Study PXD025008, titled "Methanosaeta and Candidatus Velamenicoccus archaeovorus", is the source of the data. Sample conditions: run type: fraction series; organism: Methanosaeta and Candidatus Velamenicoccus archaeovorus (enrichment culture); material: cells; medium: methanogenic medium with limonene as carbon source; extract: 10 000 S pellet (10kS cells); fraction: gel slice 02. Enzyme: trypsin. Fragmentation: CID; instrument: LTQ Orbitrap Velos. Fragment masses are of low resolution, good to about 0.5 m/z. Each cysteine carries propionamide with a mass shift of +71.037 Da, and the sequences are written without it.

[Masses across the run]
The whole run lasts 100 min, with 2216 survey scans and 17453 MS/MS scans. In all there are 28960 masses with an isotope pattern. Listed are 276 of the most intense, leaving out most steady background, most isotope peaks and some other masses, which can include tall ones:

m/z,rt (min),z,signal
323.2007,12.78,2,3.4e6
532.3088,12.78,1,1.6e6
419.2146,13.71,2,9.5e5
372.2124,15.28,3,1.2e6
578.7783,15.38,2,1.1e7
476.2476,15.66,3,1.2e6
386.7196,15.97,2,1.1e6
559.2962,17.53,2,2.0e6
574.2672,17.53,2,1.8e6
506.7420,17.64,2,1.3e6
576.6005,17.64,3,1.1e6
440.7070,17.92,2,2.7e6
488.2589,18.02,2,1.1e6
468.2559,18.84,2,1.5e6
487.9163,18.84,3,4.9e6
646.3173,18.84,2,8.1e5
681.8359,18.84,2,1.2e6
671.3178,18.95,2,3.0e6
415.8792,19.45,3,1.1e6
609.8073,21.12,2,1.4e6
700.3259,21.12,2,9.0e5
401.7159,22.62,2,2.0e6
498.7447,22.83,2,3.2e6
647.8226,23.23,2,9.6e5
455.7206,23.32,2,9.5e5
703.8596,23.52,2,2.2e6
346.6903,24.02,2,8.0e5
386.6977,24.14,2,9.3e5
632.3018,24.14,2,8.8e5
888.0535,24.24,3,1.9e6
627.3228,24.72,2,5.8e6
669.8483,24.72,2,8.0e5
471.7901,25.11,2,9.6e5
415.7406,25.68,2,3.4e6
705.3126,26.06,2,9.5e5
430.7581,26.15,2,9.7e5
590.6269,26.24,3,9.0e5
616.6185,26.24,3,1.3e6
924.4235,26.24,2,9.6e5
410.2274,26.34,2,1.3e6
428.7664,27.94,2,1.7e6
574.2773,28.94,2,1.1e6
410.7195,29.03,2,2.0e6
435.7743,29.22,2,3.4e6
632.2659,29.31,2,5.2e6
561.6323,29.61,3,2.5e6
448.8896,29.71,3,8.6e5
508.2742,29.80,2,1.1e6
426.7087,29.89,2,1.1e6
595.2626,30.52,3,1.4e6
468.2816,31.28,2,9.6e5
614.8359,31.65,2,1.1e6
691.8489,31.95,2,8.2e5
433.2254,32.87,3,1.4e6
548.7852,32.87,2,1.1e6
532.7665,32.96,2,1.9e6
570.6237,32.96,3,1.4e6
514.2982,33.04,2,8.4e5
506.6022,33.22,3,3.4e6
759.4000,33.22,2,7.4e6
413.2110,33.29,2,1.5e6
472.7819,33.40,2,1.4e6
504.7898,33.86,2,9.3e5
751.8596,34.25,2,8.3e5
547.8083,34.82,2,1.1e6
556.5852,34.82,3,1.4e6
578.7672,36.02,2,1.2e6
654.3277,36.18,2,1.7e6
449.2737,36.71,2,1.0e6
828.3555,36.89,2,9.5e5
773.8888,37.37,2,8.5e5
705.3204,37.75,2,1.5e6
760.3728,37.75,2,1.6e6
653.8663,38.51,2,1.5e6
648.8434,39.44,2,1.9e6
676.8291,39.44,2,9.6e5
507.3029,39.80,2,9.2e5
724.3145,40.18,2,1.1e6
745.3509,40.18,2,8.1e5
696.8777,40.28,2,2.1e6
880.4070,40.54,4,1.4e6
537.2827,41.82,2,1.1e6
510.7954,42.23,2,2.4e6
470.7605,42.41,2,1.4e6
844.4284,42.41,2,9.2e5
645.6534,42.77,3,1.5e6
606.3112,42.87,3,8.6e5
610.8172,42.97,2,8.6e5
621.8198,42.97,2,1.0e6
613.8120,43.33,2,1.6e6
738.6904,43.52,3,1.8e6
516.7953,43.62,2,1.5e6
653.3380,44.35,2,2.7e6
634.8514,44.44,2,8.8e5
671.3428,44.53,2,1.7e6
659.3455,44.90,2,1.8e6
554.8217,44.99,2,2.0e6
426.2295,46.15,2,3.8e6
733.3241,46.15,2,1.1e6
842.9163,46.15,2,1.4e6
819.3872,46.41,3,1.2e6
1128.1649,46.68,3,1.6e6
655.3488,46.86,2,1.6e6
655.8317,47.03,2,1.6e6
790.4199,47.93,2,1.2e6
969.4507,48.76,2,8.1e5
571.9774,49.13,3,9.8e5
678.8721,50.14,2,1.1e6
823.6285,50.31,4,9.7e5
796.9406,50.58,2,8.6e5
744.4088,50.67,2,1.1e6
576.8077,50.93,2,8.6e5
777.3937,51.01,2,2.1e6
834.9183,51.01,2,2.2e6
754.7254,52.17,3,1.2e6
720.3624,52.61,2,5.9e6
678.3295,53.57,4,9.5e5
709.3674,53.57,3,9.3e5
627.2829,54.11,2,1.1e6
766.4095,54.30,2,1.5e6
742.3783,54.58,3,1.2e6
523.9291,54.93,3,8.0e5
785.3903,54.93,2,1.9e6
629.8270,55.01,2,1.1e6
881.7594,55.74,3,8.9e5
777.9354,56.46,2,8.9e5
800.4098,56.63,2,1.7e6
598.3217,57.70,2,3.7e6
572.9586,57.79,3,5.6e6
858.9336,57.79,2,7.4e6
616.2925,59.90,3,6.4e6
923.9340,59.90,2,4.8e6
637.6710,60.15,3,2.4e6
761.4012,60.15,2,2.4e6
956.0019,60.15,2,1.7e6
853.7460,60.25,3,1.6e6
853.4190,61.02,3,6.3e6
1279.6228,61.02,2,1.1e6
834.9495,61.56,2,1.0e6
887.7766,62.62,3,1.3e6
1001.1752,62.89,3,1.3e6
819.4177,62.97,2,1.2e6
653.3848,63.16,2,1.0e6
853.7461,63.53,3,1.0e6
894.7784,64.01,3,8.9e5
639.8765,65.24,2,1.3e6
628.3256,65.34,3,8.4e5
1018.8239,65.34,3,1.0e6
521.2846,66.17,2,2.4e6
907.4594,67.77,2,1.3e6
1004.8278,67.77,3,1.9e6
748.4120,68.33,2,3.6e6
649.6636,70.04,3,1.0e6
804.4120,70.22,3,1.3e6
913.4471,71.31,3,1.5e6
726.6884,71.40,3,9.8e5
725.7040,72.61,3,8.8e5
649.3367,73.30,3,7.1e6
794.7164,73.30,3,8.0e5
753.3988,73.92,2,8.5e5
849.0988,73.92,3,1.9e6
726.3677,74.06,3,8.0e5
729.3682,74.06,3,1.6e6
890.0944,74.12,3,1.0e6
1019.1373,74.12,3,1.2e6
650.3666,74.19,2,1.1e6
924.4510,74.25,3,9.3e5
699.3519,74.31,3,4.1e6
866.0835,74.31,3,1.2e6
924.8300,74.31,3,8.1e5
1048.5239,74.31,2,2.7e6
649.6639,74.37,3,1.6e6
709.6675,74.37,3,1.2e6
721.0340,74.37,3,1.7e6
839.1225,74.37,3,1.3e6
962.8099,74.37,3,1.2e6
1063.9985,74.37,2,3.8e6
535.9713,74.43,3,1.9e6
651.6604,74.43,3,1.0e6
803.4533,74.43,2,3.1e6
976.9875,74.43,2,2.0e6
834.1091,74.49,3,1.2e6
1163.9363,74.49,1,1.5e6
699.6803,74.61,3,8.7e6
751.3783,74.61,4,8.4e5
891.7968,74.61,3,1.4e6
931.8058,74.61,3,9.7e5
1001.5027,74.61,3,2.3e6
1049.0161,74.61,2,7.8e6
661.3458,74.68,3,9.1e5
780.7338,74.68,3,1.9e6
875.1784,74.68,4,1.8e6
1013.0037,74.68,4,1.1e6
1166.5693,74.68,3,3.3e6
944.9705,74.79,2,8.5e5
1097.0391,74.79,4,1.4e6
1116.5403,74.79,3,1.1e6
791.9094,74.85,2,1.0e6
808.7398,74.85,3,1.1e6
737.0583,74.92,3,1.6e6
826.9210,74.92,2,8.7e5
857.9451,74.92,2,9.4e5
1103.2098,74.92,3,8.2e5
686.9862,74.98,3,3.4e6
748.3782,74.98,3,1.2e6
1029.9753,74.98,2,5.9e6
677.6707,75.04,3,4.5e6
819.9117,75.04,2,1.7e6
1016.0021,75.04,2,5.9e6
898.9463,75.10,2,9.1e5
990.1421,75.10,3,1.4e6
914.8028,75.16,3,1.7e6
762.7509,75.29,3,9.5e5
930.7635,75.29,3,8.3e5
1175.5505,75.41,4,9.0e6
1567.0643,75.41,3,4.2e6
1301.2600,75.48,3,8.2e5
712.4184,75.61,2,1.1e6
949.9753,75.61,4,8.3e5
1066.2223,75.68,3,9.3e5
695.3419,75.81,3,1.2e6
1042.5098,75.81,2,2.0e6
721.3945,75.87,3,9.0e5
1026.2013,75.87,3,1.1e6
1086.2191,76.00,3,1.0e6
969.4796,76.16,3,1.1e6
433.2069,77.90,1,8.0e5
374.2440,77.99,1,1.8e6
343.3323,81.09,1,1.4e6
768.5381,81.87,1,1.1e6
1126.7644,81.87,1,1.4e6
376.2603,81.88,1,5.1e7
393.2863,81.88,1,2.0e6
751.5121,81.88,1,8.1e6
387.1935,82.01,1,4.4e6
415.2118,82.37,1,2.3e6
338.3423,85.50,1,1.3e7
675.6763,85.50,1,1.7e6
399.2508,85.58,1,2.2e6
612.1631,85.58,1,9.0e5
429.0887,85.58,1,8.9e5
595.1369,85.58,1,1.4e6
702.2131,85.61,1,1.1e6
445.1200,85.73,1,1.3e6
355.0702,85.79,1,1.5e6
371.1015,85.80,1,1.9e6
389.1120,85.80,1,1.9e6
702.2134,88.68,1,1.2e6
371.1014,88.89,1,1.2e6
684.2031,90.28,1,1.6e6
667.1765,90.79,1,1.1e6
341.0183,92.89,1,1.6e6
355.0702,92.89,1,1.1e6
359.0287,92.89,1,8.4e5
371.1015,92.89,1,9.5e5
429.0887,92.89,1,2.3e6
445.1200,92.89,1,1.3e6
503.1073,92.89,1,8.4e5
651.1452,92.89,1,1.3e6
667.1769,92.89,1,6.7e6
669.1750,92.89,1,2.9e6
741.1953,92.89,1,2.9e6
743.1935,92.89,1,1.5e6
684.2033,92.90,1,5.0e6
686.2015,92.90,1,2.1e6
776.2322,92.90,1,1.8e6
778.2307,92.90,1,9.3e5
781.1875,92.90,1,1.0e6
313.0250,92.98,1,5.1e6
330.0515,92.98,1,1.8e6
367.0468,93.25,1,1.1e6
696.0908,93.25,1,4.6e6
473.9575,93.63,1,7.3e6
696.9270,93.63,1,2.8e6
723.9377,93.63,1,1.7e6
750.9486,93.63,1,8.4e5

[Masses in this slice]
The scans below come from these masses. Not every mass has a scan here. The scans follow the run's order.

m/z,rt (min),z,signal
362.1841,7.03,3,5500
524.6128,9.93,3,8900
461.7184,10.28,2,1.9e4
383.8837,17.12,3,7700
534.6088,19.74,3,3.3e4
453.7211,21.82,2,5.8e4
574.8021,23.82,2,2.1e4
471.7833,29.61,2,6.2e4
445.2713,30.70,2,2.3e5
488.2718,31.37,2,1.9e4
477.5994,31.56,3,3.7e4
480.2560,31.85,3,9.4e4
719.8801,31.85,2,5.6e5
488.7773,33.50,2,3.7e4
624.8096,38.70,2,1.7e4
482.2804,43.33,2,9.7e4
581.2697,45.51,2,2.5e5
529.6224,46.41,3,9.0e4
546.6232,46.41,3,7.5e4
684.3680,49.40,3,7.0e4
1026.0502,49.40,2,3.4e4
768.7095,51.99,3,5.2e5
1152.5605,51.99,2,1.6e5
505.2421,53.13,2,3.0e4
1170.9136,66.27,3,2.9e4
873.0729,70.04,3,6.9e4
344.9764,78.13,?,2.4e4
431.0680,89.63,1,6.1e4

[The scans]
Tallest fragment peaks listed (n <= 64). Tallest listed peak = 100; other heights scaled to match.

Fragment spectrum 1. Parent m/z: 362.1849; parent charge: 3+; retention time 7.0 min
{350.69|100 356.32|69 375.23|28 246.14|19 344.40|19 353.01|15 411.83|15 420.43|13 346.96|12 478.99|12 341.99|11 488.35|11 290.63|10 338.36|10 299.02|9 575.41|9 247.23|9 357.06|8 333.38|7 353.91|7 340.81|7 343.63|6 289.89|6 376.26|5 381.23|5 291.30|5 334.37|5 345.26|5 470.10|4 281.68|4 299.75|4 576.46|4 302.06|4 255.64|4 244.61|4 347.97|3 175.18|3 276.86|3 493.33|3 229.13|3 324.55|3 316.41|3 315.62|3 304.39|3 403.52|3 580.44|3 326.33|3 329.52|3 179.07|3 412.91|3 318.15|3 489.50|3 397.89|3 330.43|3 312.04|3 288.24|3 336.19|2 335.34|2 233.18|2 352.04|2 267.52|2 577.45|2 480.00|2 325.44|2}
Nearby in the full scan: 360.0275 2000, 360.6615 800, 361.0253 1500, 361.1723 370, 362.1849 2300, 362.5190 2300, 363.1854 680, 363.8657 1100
Putative peptide: KDHESLEAR
Estimated probability: 99%
Assignments:
- y1 +R, 175.18
- y2 +A, 246.14
- y3 +E, 375.23
- y4 +L, 488.35
- y5 +S, 575.41
- y6^2+ +E, 353.01
- y8^2+ +DH, 478.99
- b3 +KDH, 381.23
- b7^2+, 420.43
- b5-NH3^2+ or b5-H2O^2+, 290.63
- y3 M+1, 376.26
- y4 M+1, 489.50
- y5 M+1, 576.46

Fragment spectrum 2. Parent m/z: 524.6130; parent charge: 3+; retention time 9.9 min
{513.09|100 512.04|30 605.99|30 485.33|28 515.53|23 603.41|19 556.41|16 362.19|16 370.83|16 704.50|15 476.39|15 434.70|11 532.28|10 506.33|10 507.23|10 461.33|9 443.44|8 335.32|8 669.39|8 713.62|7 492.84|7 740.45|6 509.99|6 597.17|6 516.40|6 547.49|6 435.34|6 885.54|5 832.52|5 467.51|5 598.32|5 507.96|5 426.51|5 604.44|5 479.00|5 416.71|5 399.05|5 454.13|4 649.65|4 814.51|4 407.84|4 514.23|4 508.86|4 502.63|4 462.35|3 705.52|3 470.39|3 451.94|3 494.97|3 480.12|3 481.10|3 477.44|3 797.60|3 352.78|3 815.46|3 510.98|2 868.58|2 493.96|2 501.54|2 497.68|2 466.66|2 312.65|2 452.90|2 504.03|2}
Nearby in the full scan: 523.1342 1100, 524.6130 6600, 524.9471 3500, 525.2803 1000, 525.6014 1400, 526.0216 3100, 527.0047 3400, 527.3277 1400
Putative peptide: NRQQAAAQTAAVSQK
Estimated probability: 99%
Assignments:
- y3 +SQK, 362.19
- y4 +V, 461.33
- y5 +A, 532.28
- y6 +A, 603.41
- y7^2+ +T, 352.78
- y8 +Q, 832.52
- b6, 669.39
- b6^2+, 335.32
- b7 +A, 740.45
- b7^2+, 370.83
- b8 +Q, 868.58
- b8^2+, 434.70
- b9^2+ +T, 485.33
- b11^2+ +AA, 556.41
- b12^2+ +V, 605.99
- b9-H2O^2+, 476.39
- b10-H2O^2+, 512.04
- y9-H2O^2+ or y4-H2O, 443.44
- y7 or b14-H2O^2+, 704.50
- y4 M+1, 462.35
- y6 M+1, 604.44

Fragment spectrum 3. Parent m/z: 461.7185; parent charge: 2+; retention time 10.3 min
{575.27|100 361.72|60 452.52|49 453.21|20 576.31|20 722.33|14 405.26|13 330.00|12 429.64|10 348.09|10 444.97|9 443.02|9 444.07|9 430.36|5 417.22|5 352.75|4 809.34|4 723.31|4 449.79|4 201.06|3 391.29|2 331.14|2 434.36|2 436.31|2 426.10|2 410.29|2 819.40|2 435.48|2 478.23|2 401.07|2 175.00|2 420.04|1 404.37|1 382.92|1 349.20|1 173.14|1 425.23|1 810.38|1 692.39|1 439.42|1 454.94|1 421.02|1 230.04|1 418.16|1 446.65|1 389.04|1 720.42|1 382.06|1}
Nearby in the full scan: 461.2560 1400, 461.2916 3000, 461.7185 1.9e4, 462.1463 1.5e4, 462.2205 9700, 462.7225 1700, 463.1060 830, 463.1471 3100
Putative peptide: LSM[+15.9949]PSSER
Estimated probability: 99%
Assignments:
- y3 +SER, 391.29
- y5 +PS, 575.27
- y6 +M[+15.9949], 722.33
- y6^2+, 361.72
- y7 +S, 809.34
- y7^2+, 405.26
- b2 +LS, 201.06
- b3 +M[+15.9949], 348.09
- b4 +P, 444.97
- y6-H2O^2+, 352.75
- b3-H2O, 330.00
- a4, 417.22
- precursor-H2O^2+, 452.52
- y5 M+1, 576.31
- y6 M+1, 723.31
- y7 M+1, 810.38

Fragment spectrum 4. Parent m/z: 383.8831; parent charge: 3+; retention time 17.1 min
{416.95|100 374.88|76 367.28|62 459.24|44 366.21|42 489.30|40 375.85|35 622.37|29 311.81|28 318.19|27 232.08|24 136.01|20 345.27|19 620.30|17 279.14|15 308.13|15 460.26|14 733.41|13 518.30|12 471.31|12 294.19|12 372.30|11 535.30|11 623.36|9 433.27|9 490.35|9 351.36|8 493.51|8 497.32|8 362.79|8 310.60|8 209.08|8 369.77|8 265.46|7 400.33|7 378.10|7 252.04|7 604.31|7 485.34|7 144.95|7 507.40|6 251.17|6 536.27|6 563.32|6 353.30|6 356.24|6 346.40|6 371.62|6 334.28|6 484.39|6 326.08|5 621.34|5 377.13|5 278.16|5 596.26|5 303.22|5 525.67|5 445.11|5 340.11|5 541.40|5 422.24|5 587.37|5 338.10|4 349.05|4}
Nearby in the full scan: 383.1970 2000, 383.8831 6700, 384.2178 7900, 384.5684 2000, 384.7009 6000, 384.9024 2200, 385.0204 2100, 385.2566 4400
Putative peptide: no confident match

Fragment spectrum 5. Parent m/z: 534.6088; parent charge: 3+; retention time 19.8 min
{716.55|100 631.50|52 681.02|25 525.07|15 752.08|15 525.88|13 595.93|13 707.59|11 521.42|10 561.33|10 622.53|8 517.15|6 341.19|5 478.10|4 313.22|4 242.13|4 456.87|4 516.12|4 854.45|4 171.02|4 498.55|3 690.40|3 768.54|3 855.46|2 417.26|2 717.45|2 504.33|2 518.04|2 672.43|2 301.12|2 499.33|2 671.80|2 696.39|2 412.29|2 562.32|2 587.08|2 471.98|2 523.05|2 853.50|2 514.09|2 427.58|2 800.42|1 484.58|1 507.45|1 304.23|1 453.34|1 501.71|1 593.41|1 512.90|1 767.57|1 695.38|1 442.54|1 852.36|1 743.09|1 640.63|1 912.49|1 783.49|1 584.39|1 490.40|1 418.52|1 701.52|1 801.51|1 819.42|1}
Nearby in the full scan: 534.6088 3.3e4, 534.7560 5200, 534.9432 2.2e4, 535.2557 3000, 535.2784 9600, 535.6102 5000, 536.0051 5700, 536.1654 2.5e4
Putative peptide: VAAVAN[+0.9840]KQEEGSLER
Estimated probability: 75%
Other possibilities: VAAVANKQ[+0.9840]EEGSLER 25%
Assignments (first sequence):
- y3 +LER, 417.26
- y4 +S, 504.33
- y5 +G, 561.33
- y6 +E, 690.40
- y10^2+, 595.93
- y11^2+ +A, 631.50
- y12^2+ +V, 681.02
- y13^2+ +A, 716.55
- y14^2+ +A, 752.08
- b2 +VA, 171.02
- b3 +A, 242.13
- b4 +V, 341.19
- b9^2+, 456.87
- b10^2+ +E, 521.42
- y13-H2O^2+, 707.59
- a4, 313.22
- y5 M+1, 562.32

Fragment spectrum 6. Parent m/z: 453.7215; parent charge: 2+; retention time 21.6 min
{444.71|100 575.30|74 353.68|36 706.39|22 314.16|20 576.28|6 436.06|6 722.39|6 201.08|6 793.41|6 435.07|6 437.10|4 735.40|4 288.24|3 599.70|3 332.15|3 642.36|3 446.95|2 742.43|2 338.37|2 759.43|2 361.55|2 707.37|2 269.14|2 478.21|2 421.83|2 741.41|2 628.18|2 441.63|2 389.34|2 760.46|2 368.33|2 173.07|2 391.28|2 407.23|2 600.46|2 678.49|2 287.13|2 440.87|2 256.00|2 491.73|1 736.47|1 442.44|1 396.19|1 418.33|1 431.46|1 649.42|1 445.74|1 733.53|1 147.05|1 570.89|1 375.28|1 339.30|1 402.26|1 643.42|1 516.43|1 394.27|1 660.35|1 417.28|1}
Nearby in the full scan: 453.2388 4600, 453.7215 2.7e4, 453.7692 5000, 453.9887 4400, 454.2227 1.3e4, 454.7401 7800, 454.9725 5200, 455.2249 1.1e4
Relative to scan 3, the neutral mass is about 15.99 Da lighter. The peaks in common include scan 3's b2 and y5. Moved by the same mass, divided by the ion's charge: that scan's b3 to 332.15, y6 to 706.39, y6^2+ to 353.68, y7 to 793.41.
Putative peptide: LSMPSSER
Estimated probability: 95%
Assignments:
- y5, 575.30
- y5^2+, 288.24
- y6 +M, 706.39
- y6^2+, 353.68
- y7 +S, 793.41
- b2 +LS, 201.08
- b3 +M, 332.15
- b3-H2O, 314.16
- precursor-H2O^2+, 444.71
- y5 M+1, 576.28
- y6 M+1, 707.37

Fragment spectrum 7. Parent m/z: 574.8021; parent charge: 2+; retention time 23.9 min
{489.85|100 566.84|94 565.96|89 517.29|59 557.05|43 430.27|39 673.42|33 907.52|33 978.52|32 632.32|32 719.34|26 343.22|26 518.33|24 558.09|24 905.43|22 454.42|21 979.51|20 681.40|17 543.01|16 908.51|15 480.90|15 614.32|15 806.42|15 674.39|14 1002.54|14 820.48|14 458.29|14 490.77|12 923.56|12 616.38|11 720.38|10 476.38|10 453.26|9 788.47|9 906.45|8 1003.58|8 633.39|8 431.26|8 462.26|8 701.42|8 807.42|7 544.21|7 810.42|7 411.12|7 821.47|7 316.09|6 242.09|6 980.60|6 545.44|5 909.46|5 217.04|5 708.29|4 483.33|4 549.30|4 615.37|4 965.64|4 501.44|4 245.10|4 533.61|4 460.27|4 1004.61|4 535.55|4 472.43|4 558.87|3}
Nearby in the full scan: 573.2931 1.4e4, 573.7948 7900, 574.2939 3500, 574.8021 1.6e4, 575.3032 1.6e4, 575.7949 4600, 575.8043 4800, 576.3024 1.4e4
Putative peptide: GIASM[+15.9949]GVSSPVK
Estimated probability: 99%
Assignments:
- y3 +PVK, 343.22
- y4 +S, 430.27
- y5 +S, 517.29
- y6 +V, 616.38
- y7 +G, 673.42
- y8 +M[+15.9949], 820.48
- y9 +S, 907.52
- y9^2+, 454.42
- y10 +A, 978.52
- y10^2+, 489.85
- b3 +GIA, 242.09
- b5 +SM[+15.9949], 476.38
- b7 +GV, 632.32
- b8 +S, 719.34
- b9 +S, 806.42
- b11 +PV, 1002.54
- y10-H2O^2+, 480.90
- b5-H2O, 458.29
- b7-H2O, 614.32
- b8-H2O, 701.42
- b9-H2O, 788.47
- precursor-H2O^2+, 565.96
- y4 M+1, 431.26
- y5 M+1, 518.33
- b7-H2O M+1, 615.37
- b7 M+1, 633.39
- y7 M+1, 674.39
- b8 M+1, 720.38
- b9 M+1, 807.42
- y8 M+1, 821.47
- y9 M+1, 908.51
- y10 M+1, 979.51
- b11 M+1, 1003.58

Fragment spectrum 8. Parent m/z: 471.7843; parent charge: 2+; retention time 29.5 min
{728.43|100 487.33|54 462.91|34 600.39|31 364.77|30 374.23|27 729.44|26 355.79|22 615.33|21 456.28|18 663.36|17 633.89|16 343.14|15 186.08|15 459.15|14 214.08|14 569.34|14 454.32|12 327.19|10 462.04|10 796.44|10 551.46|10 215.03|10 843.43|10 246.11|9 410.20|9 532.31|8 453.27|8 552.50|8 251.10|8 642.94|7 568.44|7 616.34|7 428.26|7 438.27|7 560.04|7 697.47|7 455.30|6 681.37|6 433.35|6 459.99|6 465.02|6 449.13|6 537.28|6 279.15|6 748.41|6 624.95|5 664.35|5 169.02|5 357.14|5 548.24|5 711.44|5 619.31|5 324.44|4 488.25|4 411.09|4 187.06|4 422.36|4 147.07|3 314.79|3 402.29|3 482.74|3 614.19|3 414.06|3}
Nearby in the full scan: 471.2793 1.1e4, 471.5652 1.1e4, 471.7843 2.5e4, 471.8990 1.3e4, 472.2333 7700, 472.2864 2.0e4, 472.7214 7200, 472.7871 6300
Putative peptide: VDQIIQVK
Estimated probability: 99%
Assignments:
- y1 +K, 147.07
- y2 +V, 246.11
- y3 +Q, 374.23
- y4 +I, 487.33
- y5 +I, 600.39
- y6 +Q, 728.43
- y6^2+, 364.77
- y7 +D, 843.43
- y7^2+, 422.36
- b3 +VDQ, 343.14
- b4 +I, 456.28
- b5 +I, 569.34
- b6 +Q, 697.47
- b7 +V, 796.44
- y3-NH3, 357.14
- y6-NH3, 711.44
- b4-H2O, 438.27
- a4, 428.26
- precursor-H2O^2+, 462.91
- y4 M+1, 488.25
- y6 M+1, 729.44

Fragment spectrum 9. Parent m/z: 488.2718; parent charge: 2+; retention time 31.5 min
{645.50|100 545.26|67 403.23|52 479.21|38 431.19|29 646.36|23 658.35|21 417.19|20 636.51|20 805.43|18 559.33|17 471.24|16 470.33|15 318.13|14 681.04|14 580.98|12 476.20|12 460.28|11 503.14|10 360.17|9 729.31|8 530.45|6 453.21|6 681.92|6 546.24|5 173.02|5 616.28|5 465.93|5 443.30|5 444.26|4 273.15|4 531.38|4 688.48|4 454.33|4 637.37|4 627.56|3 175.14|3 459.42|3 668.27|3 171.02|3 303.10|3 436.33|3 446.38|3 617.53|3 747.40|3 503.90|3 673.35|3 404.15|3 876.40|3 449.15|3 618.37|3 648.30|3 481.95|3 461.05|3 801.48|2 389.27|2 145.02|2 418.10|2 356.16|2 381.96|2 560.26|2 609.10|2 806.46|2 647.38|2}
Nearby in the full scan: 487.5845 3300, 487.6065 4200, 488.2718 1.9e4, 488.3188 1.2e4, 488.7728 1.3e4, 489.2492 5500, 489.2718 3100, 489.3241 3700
Putative peptide: VAFLGAGGGAR
Estimated probability: 99%
Assignments:
- y1 +R, 175.14
- y3 +GA, 303.10
- y4 +G, 360.17
- y5 +G, 417.19
- y7 +GA, 545.26
- y7^2+, 273.15
- y8 +L, 658.35
- y9 +F, 805.43
- y10 +A, 876.40
- b2 +VA, 171.02
- b3 +F, 318.13
- b4 +L, 431.19
- b6 +GA, 559.33
- b7 +G, 616.28
- b8 +G, 673.35
- b10 +GA, 801.48
- y6-NH3, 471.24
- b5-H2O, 470.33
- a5, 460.28
- y9^2+ or a4, 403.23
- precursor-H2O^2+, 479.21
- y5 M+1, 418.10
- y7 M+1, 546.24
- b6 M+1, 560.26
- y9 M+1, 806.46

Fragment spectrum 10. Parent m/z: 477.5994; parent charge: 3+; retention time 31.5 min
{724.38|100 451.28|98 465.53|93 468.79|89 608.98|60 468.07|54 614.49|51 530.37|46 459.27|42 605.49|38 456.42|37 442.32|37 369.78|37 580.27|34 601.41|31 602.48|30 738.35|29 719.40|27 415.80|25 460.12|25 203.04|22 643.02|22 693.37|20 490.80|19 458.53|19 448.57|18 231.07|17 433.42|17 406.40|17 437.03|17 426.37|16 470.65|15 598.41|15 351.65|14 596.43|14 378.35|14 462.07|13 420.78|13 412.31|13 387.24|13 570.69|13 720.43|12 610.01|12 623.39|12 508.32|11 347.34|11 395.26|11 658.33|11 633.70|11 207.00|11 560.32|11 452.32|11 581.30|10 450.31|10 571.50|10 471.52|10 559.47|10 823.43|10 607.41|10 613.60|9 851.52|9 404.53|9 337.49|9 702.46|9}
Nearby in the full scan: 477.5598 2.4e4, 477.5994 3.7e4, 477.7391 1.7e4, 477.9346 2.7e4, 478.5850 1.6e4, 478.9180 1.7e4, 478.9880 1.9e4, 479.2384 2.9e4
Putative peptide: GKETLEATAAQIAK
Estimated probability: 99%
Assignments:
- y4, 459.27
- y5 +A, 530.37
- y6 +A, 601.41
- y7 +T, 702.46
- y7^2+, 351.65
- y8^2+ +A, 387.24
- y10^2+ +LE, 508.32
- y12^2+ +ET, 623.39
- b6, 658.33
- b8^2+ +AT, 415.80
- b9^2+ +A, 451.28
- b12^2+ +AQI, 607.41
- b13^2+ +A, 643.02
- b9-H2O^2+ or y4-NH3, 442.32

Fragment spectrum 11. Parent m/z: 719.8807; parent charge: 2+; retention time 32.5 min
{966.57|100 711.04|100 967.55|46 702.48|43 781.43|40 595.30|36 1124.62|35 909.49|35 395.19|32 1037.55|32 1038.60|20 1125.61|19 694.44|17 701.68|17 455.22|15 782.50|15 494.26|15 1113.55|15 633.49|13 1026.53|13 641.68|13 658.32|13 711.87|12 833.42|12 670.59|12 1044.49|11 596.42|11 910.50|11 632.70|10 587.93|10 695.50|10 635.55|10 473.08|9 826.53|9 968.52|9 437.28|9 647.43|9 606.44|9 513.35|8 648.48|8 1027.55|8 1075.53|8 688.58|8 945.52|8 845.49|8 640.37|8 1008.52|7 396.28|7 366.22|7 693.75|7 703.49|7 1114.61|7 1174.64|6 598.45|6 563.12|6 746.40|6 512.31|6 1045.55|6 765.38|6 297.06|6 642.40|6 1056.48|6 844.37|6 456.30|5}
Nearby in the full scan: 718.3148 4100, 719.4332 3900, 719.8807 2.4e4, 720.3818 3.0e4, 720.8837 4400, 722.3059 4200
Putative peptide: VGSASAGQSVTVTFK
Estimated probability: 99%
Assignments:
- y3 +TFK, 395.19
- y4 +V, 494.26
- y5 +T, 595.30
- y6 +V, 694.44
- y7 +S, 781.43
- y8 +Q, 909.49
- y9 +G, 966.57
- y10 +A, 1037.55
- y11 +S, 1124.62
- y12^2+ +A, 598.45
- y14^2+ +GS, 670.59
- b6, 473.08
- b8 +GQ, 658.32
- b10 +SV, 844.37
- b11 +T, 945.52
- b12 +V, 1044.49
- b4-H2O, 297.06
- b6-H2O, 455.22
- b7-H2O, 512.31
- b8-H2O, 640.37
- b12-H2O, 1026.53
- precursor-H2O^2+, 711.04
- y3 M+1, 396.28
- b6-H2O M+1, 456.30
- y5 M+1, 596.42
- y6 M+1, 695.50
- y7 M+1, 782.50
- y8 M+1, 910.50
- y9 M+1, 967.55
- b12-H2O M+1, 1027.55
- y10 M+1, 1038.60
- b12 M+1, 1045.55
- y11 M+1, 1125.61

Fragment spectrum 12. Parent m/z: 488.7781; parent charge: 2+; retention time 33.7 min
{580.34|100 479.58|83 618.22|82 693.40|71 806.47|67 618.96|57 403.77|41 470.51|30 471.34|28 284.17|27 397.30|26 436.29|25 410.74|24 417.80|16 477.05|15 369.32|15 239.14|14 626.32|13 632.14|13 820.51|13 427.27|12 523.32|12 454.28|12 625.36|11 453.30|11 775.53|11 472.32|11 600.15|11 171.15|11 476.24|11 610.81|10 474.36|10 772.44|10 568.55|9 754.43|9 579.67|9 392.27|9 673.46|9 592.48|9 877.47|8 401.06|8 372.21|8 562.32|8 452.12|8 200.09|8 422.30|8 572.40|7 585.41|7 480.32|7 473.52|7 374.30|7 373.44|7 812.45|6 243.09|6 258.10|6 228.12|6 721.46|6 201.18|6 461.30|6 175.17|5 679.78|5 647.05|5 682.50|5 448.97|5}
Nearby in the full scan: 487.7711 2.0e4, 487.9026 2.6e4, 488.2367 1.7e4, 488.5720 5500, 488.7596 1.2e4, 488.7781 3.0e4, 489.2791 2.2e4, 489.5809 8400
Putative peptide: VALEGTMKK
Estimated probability: 40%
Assignments:
- y6, 693.40
- y7 +L, 806.47
- y7^2+, 403.77
- y8 +A, 877.47
- b2 +VA, 171.15
- b3 +L, 284.17
- b5 +EG, 470.51
- y2-NH3, 258.10
- b8-H2O, 812.45
- precursor-H2O^2+, 479.58

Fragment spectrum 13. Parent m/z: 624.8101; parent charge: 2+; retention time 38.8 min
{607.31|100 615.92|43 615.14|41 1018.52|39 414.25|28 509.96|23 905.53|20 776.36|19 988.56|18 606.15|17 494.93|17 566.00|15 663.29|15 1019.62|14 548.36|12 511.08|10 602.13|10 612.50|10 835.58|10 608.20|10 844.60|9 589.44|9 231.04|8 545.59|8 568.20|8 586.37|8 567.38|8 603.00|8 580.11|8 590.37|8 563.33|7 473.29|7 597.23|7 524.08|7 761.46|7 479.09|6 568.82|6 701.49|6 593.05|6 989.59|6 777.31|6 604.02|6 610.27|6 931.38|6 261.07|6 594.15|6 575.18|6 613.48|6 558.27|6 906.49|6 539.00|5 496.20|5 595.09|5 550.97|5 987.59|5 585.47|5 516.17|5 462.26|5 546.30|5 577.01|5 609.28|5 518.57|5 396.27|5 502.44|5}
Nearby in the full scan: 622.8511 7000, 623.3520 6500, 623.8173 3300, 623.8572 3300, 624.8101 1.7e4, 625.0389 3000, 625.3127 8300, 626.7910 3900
Putative peptide: VMIELDGTENK
Estimated probability: 99%
Assignments:
- y2 +NK, 261.07
- y5 +GTE, 548.36
- y6 +D, 663.29
- y7 +L, 776.36
- y8 +E, 905.53
- y9 +I, 1018.52
- y9^2+, 509.96
- b2 +VM, 231.04
- b5 +IEL, 586.37
- b6 +D, 701.49
- b9 +GTE, 988.56
- b5-H2O, 568.20
- precursor-H2O^2+, 615.92
- y7 M+1, 777.31
- y8 M+1, 906.49
- b9 M+1, 989.59
- y9 M+1, 1019.62

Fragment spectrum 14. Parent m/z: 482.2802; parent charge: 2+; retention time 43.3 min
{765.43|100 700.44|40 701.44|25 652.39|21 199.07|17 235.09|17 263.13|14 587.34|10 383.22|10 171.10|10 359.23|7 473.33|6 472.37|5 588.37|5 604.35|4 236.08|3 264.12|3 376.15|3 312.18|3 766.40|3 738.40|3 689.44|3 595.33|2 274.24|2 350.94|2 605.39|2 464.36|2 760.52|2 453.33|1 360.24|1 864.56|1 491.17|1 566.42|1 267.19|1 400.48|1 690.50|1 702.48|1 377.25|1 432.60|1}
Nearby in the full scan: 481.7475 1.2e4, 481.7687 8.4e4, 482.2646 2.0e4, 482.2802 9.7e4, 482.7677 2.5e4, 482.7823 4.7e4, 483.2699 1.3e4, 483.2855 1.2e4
Putative peptide: VVIGDYLGK
Estimated probability: 75%
Assignments:
- y6, 652.39
- y7 +I, 765.43
- y7^2+, 383.22
- b2 +VV, 199.07
- b3 +I, 312.18
- a2, 171.10
- precursor-H2O^2+, 473.33
- y7 M+1, 766.40

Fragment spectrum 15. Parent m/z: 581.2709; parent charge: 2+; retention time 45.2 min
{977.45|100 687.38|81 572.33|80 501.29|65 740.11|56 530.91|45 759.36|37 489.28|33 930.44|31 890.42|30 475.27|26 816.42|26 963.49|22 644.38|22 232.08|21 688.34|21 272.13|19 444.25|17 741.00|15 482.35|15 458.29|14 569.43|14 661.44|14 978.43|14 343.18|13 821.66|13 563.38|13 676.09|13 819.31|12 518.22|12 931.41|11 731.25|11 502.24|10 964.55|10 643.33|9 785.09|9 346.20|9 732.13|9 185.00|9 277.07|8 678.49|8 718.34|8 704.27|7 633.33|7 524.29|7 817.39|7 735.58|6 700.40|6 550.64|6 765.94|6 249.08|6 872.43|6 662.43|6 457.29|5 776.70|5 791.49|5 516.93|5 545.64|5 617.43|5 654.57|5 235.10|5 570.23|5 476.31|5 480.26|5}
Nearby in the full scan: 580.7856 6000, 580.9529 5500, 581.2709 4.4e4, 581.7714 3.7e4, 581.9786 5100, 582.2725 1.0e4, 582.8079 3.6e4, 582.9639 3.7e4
Putative peptide: AISMDWDAPR
Estimated probability: 99%
Assignments:
- y3 +APR, 343.18
- y4 +D, 458.29
- y5 +W, 644.38
- y6 +D, 759.36
- y8 +SM, 977.45
- y8^2+, 489.28
- b5, 518.22
- b6 +W, 704.27
- b7 +D, 819.31
- y8-H2O^2+, 480.26
- y2 or b3, 272.13
- y7 or b8, 890.42
- precursor-H2O^2+, 572.33
- y8 M+1, 978.43

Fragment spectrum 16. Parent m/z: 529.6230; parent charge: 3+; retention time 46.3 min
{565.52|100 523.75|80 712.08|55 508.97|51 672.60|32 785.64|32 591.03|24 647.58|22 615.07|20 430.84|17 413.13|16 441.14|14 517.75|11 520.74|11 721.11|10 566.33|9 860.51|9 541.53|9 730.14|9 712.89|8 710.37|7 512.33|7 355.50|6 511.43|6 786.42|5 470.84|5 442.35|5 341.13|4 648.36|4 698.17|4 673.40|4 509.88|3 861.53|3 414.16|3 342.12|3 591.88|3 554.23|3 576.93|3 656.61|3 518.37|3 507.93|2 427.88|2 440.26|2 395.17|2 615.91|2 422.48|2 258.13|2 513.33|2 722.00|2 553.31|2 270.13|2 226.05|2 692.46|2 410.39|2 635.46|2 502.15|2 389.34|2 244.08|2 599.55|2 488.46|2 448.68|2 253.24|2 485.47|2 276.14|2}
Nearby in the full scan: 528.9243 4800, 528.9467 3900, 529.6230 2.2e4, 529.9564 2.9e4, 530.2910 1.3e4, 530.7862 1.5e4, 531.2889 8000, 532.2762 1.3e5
Putative peptide: QDDVLRPQFVIEK
Estimated probability: 99%
Assignments:
- y7, 860.51
- y7^2+, 430.84
- y8^2+ +R, 508.97
- y9^2+ +L, 565.52
- y10^2+ +V, 615.07
- y11^2+ +D, 672.60
- y12^2+ +D, 730.14
- b7^2+, 413.13
- b11^2+, 656.61
- y2-H2O, 258.13
- b3-H2O, 341.13
- b4-H2O, 440.26
- b4-NH3, 441.14
- b5-NH3, 554.23
- b9-H2O^2+, 541.53
- b10-H2O^2+, 591.03
- b11-H2O^2+, 647.58
- b12-H2O^2+, 712.08
- b12^2+ or y12-H2O^2+, 721.11
- precursor-H2O^3+, 523.75
- y7 M+1, 861.53

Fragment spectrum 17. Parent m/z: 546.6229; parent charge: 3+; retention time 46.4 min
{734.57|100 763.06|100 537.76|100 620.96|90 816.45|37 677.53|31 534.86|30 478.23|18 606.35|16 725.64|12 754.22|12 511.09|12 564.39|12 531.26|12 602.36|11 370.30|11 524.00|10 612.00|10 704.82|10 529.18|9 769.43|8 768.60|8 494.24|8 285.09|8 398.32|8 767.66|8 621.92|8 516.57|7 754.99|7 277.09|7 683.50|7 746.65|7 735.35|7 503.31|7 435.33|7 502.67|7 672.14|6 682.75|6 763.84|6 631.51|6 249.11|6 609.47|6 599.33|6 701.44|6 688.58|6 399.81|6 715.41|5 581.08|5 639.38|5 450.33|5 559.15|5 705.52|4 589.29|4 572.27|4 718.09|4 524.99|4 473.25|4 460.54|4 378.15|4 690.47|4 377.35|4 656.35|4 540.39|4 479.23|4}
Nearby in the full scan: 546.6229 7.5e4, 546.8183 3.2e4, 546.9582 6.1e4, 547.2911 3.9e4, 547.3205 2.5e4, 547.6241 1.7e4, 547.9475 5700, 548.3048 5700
Putative peptide: LGNILKDDYQTVMK
Estimated probability: 99%
Assignments:
- y4, 478.23
- y5 +Q, 606.35
- y6 +Y, 769.43
- y9^2+ +KDD, 564.39
- y10^2+ +L, 620.96
- y11^2+ +I, 677.53
- y12^2+ +N, 734.57
- y13^2+ +G, 763.06
- b3 +LGN, 285.09
- b4 +I, 398.32
- b5 +L, 511.09
- b6 +K, 639.38
- y10-H2O^2+, 612.00
- b5-NH3, 494.24
- a4, 370.30
- y4 M+1, 479.23

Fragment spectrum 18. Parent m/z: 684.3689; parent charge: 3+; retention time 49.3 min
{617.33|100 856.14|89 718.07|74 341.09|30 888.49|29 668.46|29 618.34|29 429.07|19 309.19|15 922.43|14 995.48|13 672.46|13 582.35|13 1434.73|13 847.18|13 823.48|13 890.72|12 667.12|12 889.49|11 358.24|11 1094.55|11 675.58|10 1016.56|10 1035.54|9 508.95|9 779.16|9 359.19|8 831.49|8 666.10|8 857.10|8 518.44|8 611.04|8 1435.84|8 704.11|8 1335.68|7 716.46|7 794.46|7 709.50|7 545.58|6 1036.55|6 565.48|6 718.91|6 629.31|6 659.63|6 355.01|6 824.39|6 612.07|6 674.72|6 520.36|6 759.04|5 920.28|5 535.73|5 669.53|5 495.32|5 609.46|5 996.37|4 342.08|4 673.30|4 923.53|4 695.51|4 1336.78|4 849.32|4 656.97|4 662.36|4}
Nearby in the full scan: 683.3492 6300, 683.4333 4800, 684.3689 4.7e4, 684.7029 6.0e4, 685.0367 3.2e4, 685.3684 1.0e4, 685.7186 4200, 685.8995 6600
Putative peptide: LVQPGPTTQIQGDVPFTPR
Estimated probability: 99%
Assignments:
- y4, 520.36
- y5 +P, 617.33
- y5^2+, 309.19
- y6 +V, 716.46
- y7 +D, 831.49
- y8 +G, 888.49
- y9 +Q, 1016.56
- y9^2+, 508.95
- y10^2+ +I, 565.48
- y11^2+ +Q, 629.31
- y14^2+ +PTT, 779.16
- y16^2+ +PG, 856.14
- b3 +LVQ, 341.09
- b5 +PG, 495.32
- b8 +PTT, 794.46
- b9 +Q, 922.43
- b10 +I, 1035.54
- b10^2+, 518.44
- b11^2+ +Q, 582.35
- b12^2+ +G, 611.04
- b13 +D, 1335.68
- b13^2+, 668.46
- b14 +V, 1434.73
- b14^2+, 718.07
- b17^2+ +PFT, 890.72
- y5 M+1, 618.34
- y8 M+1, 889.49
- b9 M+1, 923.53
- b10 M+1, 1036.55
- b13 M+1, 1336.78
- b14 M+1, 1435.84

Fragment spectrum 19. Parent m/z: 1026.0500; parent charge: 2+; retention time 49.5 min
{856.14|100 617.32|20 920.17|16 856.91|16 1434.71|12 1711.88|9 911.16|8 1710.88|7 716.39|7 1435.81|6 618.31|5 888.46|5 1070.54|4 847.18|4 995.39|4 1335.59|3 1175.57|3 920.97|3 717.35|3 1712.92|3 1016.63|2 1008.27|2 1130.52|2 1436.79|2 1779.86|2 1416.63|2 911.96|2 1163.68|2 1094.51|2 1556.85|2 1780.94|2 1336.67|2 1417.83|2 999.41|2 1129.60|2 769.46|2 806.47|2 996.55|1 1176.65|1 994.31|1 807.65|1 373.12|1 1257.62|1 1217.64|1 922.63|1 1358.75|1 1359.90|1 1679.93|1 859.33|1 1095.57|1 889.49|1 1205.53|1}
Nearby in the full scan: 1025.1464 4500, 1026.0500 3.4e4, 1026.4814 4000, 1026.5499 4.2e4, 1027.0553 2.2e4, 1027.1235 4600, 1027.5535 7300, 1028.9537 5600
The same neutral mass as scan 18, in a different charge state and at about the same time. Shared peaks include scan 18's b13, b14, y5, y6, y8, y9 and y16^2+.
Putative peptide: LVQPGPTTQIQGDVPFTPR
Estimated probability: 99%
Assignments:
- y5, 617.32
- y6 +V, 716.39
- y8 +GD, 888.46
- y9 +Q, 1016.63
- y16, 1710.88
- y16^2+, 856.14
- y17^2+ +Q, 920.17
- b13, 1335.59
- b14 +V, 1434.71
- b17 +PFT, 1779.86
- y17-H2O^2+, 911.16
- b14-H2O, 1416.63
- y5 M+1, 618.31
- y6 M+1, 717.35
- y8 M+1, 889.49
- b13 M+1, 1336.67
- b14 M+1, 1435.81
- y16 M+1, 1711.88
- b17 M+1, 1780.94

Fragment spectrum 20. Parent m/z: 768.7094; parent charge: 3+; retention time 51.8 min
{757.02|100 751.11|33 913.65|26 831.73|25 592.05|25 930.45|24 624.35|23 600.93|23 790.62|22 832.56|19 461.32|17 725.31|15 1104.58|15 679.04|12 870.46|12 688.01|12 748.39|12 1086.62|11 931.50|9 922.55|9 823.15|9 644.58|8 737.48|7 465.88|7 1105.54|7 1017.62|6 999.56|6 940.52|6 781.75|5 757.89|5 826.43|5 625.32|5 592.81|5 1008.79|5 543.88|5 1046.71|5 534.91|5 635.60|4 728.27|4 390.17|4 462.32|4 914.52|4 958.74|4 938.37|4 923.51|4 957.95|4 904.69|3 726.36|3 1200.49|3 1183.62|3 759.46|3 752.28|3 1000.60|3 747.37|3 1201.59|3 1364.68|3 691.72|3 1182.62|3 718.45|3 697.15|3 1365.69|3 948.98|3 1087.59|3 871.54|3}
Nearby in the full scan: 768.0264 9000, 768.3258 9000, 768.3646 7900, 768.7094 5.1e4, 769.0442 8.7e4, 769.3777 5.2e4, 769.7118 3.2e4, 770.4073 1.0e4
Putative peptide: YPLSQELVSSPYNTTYATNR
Estimated probability: 99%
Assignments:
- y3 +TNR, 390.17
- y5 +YA, 624.35
- y6 +T, 725.31
- y7 +T, 826.43
- y8 +N, 940.52
- y10^2+ +PY, 600.93
- y11^2+ +S, 644.58
- y12^2+ +S, 688.01
- y13^2+ +V, 737.48
- b6, 718.45
- b8 +LV, 930.45
- b9 +S, 1017.62
- b10 +S, 1104.58
- b12 +PY, 1364.68
- b14^2+ +NT, 790.62
- y10-H2O, 1182.62
- y12-H2O^2+, 679.04
- b10-H2O, 1086.62
- b17-H2O^2+, 948.98
- y4 or b4, 461.32
- b16-H2O^2+ or y16-H2O^2+, 913.65
- y16^2+ or b16^2+, 922.55
- y5 M+1, 625.32
- y6 M+1, 726.36
- b8 M+1, 931.50
- b10 M+1, 1105.54
- b12 M+1, 1365.69

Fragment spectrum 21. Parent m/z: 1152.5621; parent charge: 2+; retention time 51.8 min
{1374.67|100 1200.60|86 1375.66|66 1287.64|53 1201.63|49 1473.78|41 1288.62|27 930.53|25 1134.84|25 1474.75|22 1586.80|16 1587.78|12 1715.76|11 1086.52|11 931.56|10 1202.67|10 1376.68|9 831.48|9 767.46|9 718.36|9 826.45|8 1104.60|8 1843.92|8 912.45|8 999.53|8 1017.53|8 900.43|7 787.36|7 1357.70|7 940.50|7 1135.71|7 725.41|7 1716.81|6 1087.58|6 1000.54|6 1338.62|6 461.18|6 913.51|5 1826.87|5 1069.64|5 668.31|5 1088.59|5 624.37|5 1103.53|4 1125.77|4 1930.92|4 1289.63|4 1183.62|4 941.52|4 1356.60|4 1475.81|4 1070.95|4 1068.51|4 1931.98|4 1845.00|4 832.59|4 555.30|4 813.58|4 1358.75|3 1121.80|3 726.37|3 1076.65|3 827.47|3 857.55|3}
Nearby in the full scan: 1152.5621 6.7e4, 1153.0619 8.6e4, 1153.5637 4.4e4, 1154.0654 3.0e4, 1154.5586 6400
Same neutral mass as scan 20, in a different charge state and at about the same time. Shared peaks include that scan's b6, b8, b9, b10, y5, y6, y7 and y8.
Putative peptide: YPLSQELVSSPYNTTYATNR
Estimated probability: 99%
Assignments:
- y5, 624.37
- y6 +T, 725.41
- y7 +T, 826.45
- y8 +N, 940.50
- y9 +Y, 1103.53
- y10 +P, 1200.60
- y11 +S, 1287.64
- y12 +S, 1374.67
- y13 +V, 1473.78
- y14 +L, 1586.80
- y15 +E, 1715.76
- y17 +SQ, 1930.92
- b6, 718.36
- b7 +L, 831.48
- b8 +V, 930.53
- b9 +S, 1017.53
- b10 +S, 1104.60
- y12-H2O, 1356.60
- y12-NH3, 1357.70
- b7-H2O, 813.58
- b8-H2O, 912.45
- b9-H2O, 999.53
- a10, 1076.65
- y9-NH3 or b10-H2O, 1086.52
- y6 M+1, 726.37
- y7 M+1, 827.47
- b7 M+1, 832.59
- b8 M+1, 931.56
- y8 M+1, 941.52
- y11 M+1, 1288.62
- y12-NH3 M+1, 1358.75
- y12 M+1, 1375.66
- y13 M+1, 1474.75
- y14 M+1, 1587.78
- y15 M+1, 1716.81
- y17 M+1, 1931.98

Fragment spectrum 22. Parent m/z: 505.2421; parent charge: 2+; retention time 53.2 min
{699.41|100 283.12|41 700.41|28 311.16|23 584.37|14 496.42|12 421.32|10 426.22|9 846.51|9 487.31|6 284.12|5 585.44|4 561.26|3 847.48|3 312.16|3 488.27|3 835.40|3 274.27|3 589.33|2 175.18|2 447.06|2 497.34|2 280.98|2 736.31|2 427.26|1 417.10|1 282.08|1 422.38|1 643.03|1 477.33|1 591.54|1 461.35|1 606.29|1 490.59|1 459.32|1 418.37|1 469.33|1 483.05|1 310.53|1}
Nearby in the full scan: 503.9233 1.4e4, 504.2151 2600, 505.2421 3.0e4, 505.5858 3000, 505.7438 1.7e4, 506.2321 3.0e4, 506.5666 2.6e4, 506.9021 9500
Putative peptide: YFDYFVR
Estimated probability: 99%
Assignments:
- y1 +R, 175.18
- y2 +V, 274.27
- y3 +F, 421.32
- y4 +Y, 584.37
- y5 +D, 699.41
- y6 +F, 846.51
- b2 +YF, 311.16
- b3 +D, 426.22
- b4 +Y, 589.33
- b5 +F, 736.31
- b6 +V, 835.40
- a2, 283.12
- a4, 561.26
- precursor-H2O^2+, 496.42
- y3 M+1, 422.38
- b3 M+1, 427.26
- y4 M+1, 585.44
- y5 M+1, 700.41
- y6 M+1, 847.48

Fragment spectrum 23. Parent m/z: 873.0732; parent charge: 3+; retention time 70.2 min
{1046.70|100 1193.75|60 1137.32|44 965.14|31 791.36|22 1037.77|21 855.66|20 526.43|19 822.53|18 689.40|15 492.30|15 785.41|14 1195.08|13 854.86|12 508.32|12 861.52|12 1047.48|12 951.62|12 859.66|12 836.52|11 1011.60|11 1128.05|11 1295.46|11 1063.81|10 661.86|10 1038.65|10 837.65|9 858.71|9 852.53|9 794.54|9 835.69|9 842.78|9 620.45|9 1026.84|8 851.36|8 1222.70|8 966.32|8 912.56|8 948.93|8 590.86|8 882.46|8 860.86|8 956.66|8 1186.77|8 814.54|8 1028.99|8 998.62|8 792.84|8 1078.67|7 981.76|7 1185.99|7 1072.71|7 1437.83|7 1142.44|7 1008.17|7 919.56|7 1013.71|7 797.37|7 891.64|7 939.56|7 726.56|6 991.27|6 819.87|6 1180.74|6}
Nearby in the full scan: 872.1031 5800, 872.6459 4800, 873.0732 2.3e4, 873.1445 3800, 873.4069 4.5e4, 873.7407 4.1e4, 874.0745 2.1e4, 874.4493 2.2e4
Putative peptide: LDPTVYFDTNEAANDETTQFLGR
Estimated probability: 99%
Assignments:
- y4, 492.30
- y5 +Q, 620.45
- y7 +TT, 822.53
- y10 +NDE, 1180.74
- y10^2+, 590.86
- y12^2+ +AA, 661.86
- y13^2+ +E, 726.56
- y16^2+ +DTN, 891.64
- y17^2+ +F, 965.14
- y18^2+ +Y, 1046.70
- y21^2+ +PTV, 1195.08
- b5, 526.43
- b6 +Y, 689.40
- b7 +F, 836.52
- b11, 1295.46
- b13 +AA, 1437.83
- b17^2+, 948.93
- b19^2+ +TQ, 1063.81
- b20^2+ +F, 1137.32
- b21^2+ +L, 1193.75
- y16-H2O^2+, 882.46
- y18-H2O^2+, 1037.77
- b5-H2O, 508.32
- b20-H2O^2+, 1128.05
- y8 or b8, 951.62

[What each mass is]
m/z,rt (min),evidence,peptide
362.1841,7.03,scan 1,KDHESLEAR
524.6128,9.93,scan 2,NRQQAAAQTAAVSQK
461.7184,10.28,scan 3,LSM[+15.9949]PSSER
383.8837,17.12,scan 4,unknown
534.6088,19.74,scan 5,VAAVAN[+0.9840]KQEEGSLER (site uncertain)
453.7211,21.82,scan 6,LSMPSSER
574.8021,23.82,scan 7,GIASM[+15.9949]GVSSPVK
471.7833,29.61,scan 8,VDQIIQVK
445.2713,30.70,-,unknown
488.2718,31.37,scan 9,VAFLGAGGGAR
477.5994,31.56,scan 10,GKETLEATAAQIAK
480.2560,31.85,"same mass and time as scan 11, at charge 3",VGSASAGQSVTVTFK
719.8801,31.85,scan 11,VGSASAGQSVTVTFK
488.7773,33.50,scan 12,VALEGTMKK (only a guess)
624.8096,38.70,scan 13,VMIELDGTENK
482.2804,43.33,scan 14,VVIGDYLGK (uncertain)
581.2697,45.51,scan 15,AISMDWDAPR
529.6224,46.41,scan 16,QDDVLRPQFVIEK
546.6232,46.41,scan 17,LGNILKDDYQTVMK
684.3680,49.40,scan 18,LVQPGPTTQIQGDVPFTPR
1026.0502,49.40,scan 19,LVQPGPTTQIQGDVPFTPR
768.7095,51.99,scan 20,YPLSQELVSSPYNTTYATNR
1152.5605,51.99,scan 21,YPLSQELVSSPYNTTYATNR
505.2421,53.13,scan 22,YFDYFVR
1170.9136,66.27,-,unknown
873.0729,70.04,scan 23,LDPTVYFDTNEAANDETTQFLGR
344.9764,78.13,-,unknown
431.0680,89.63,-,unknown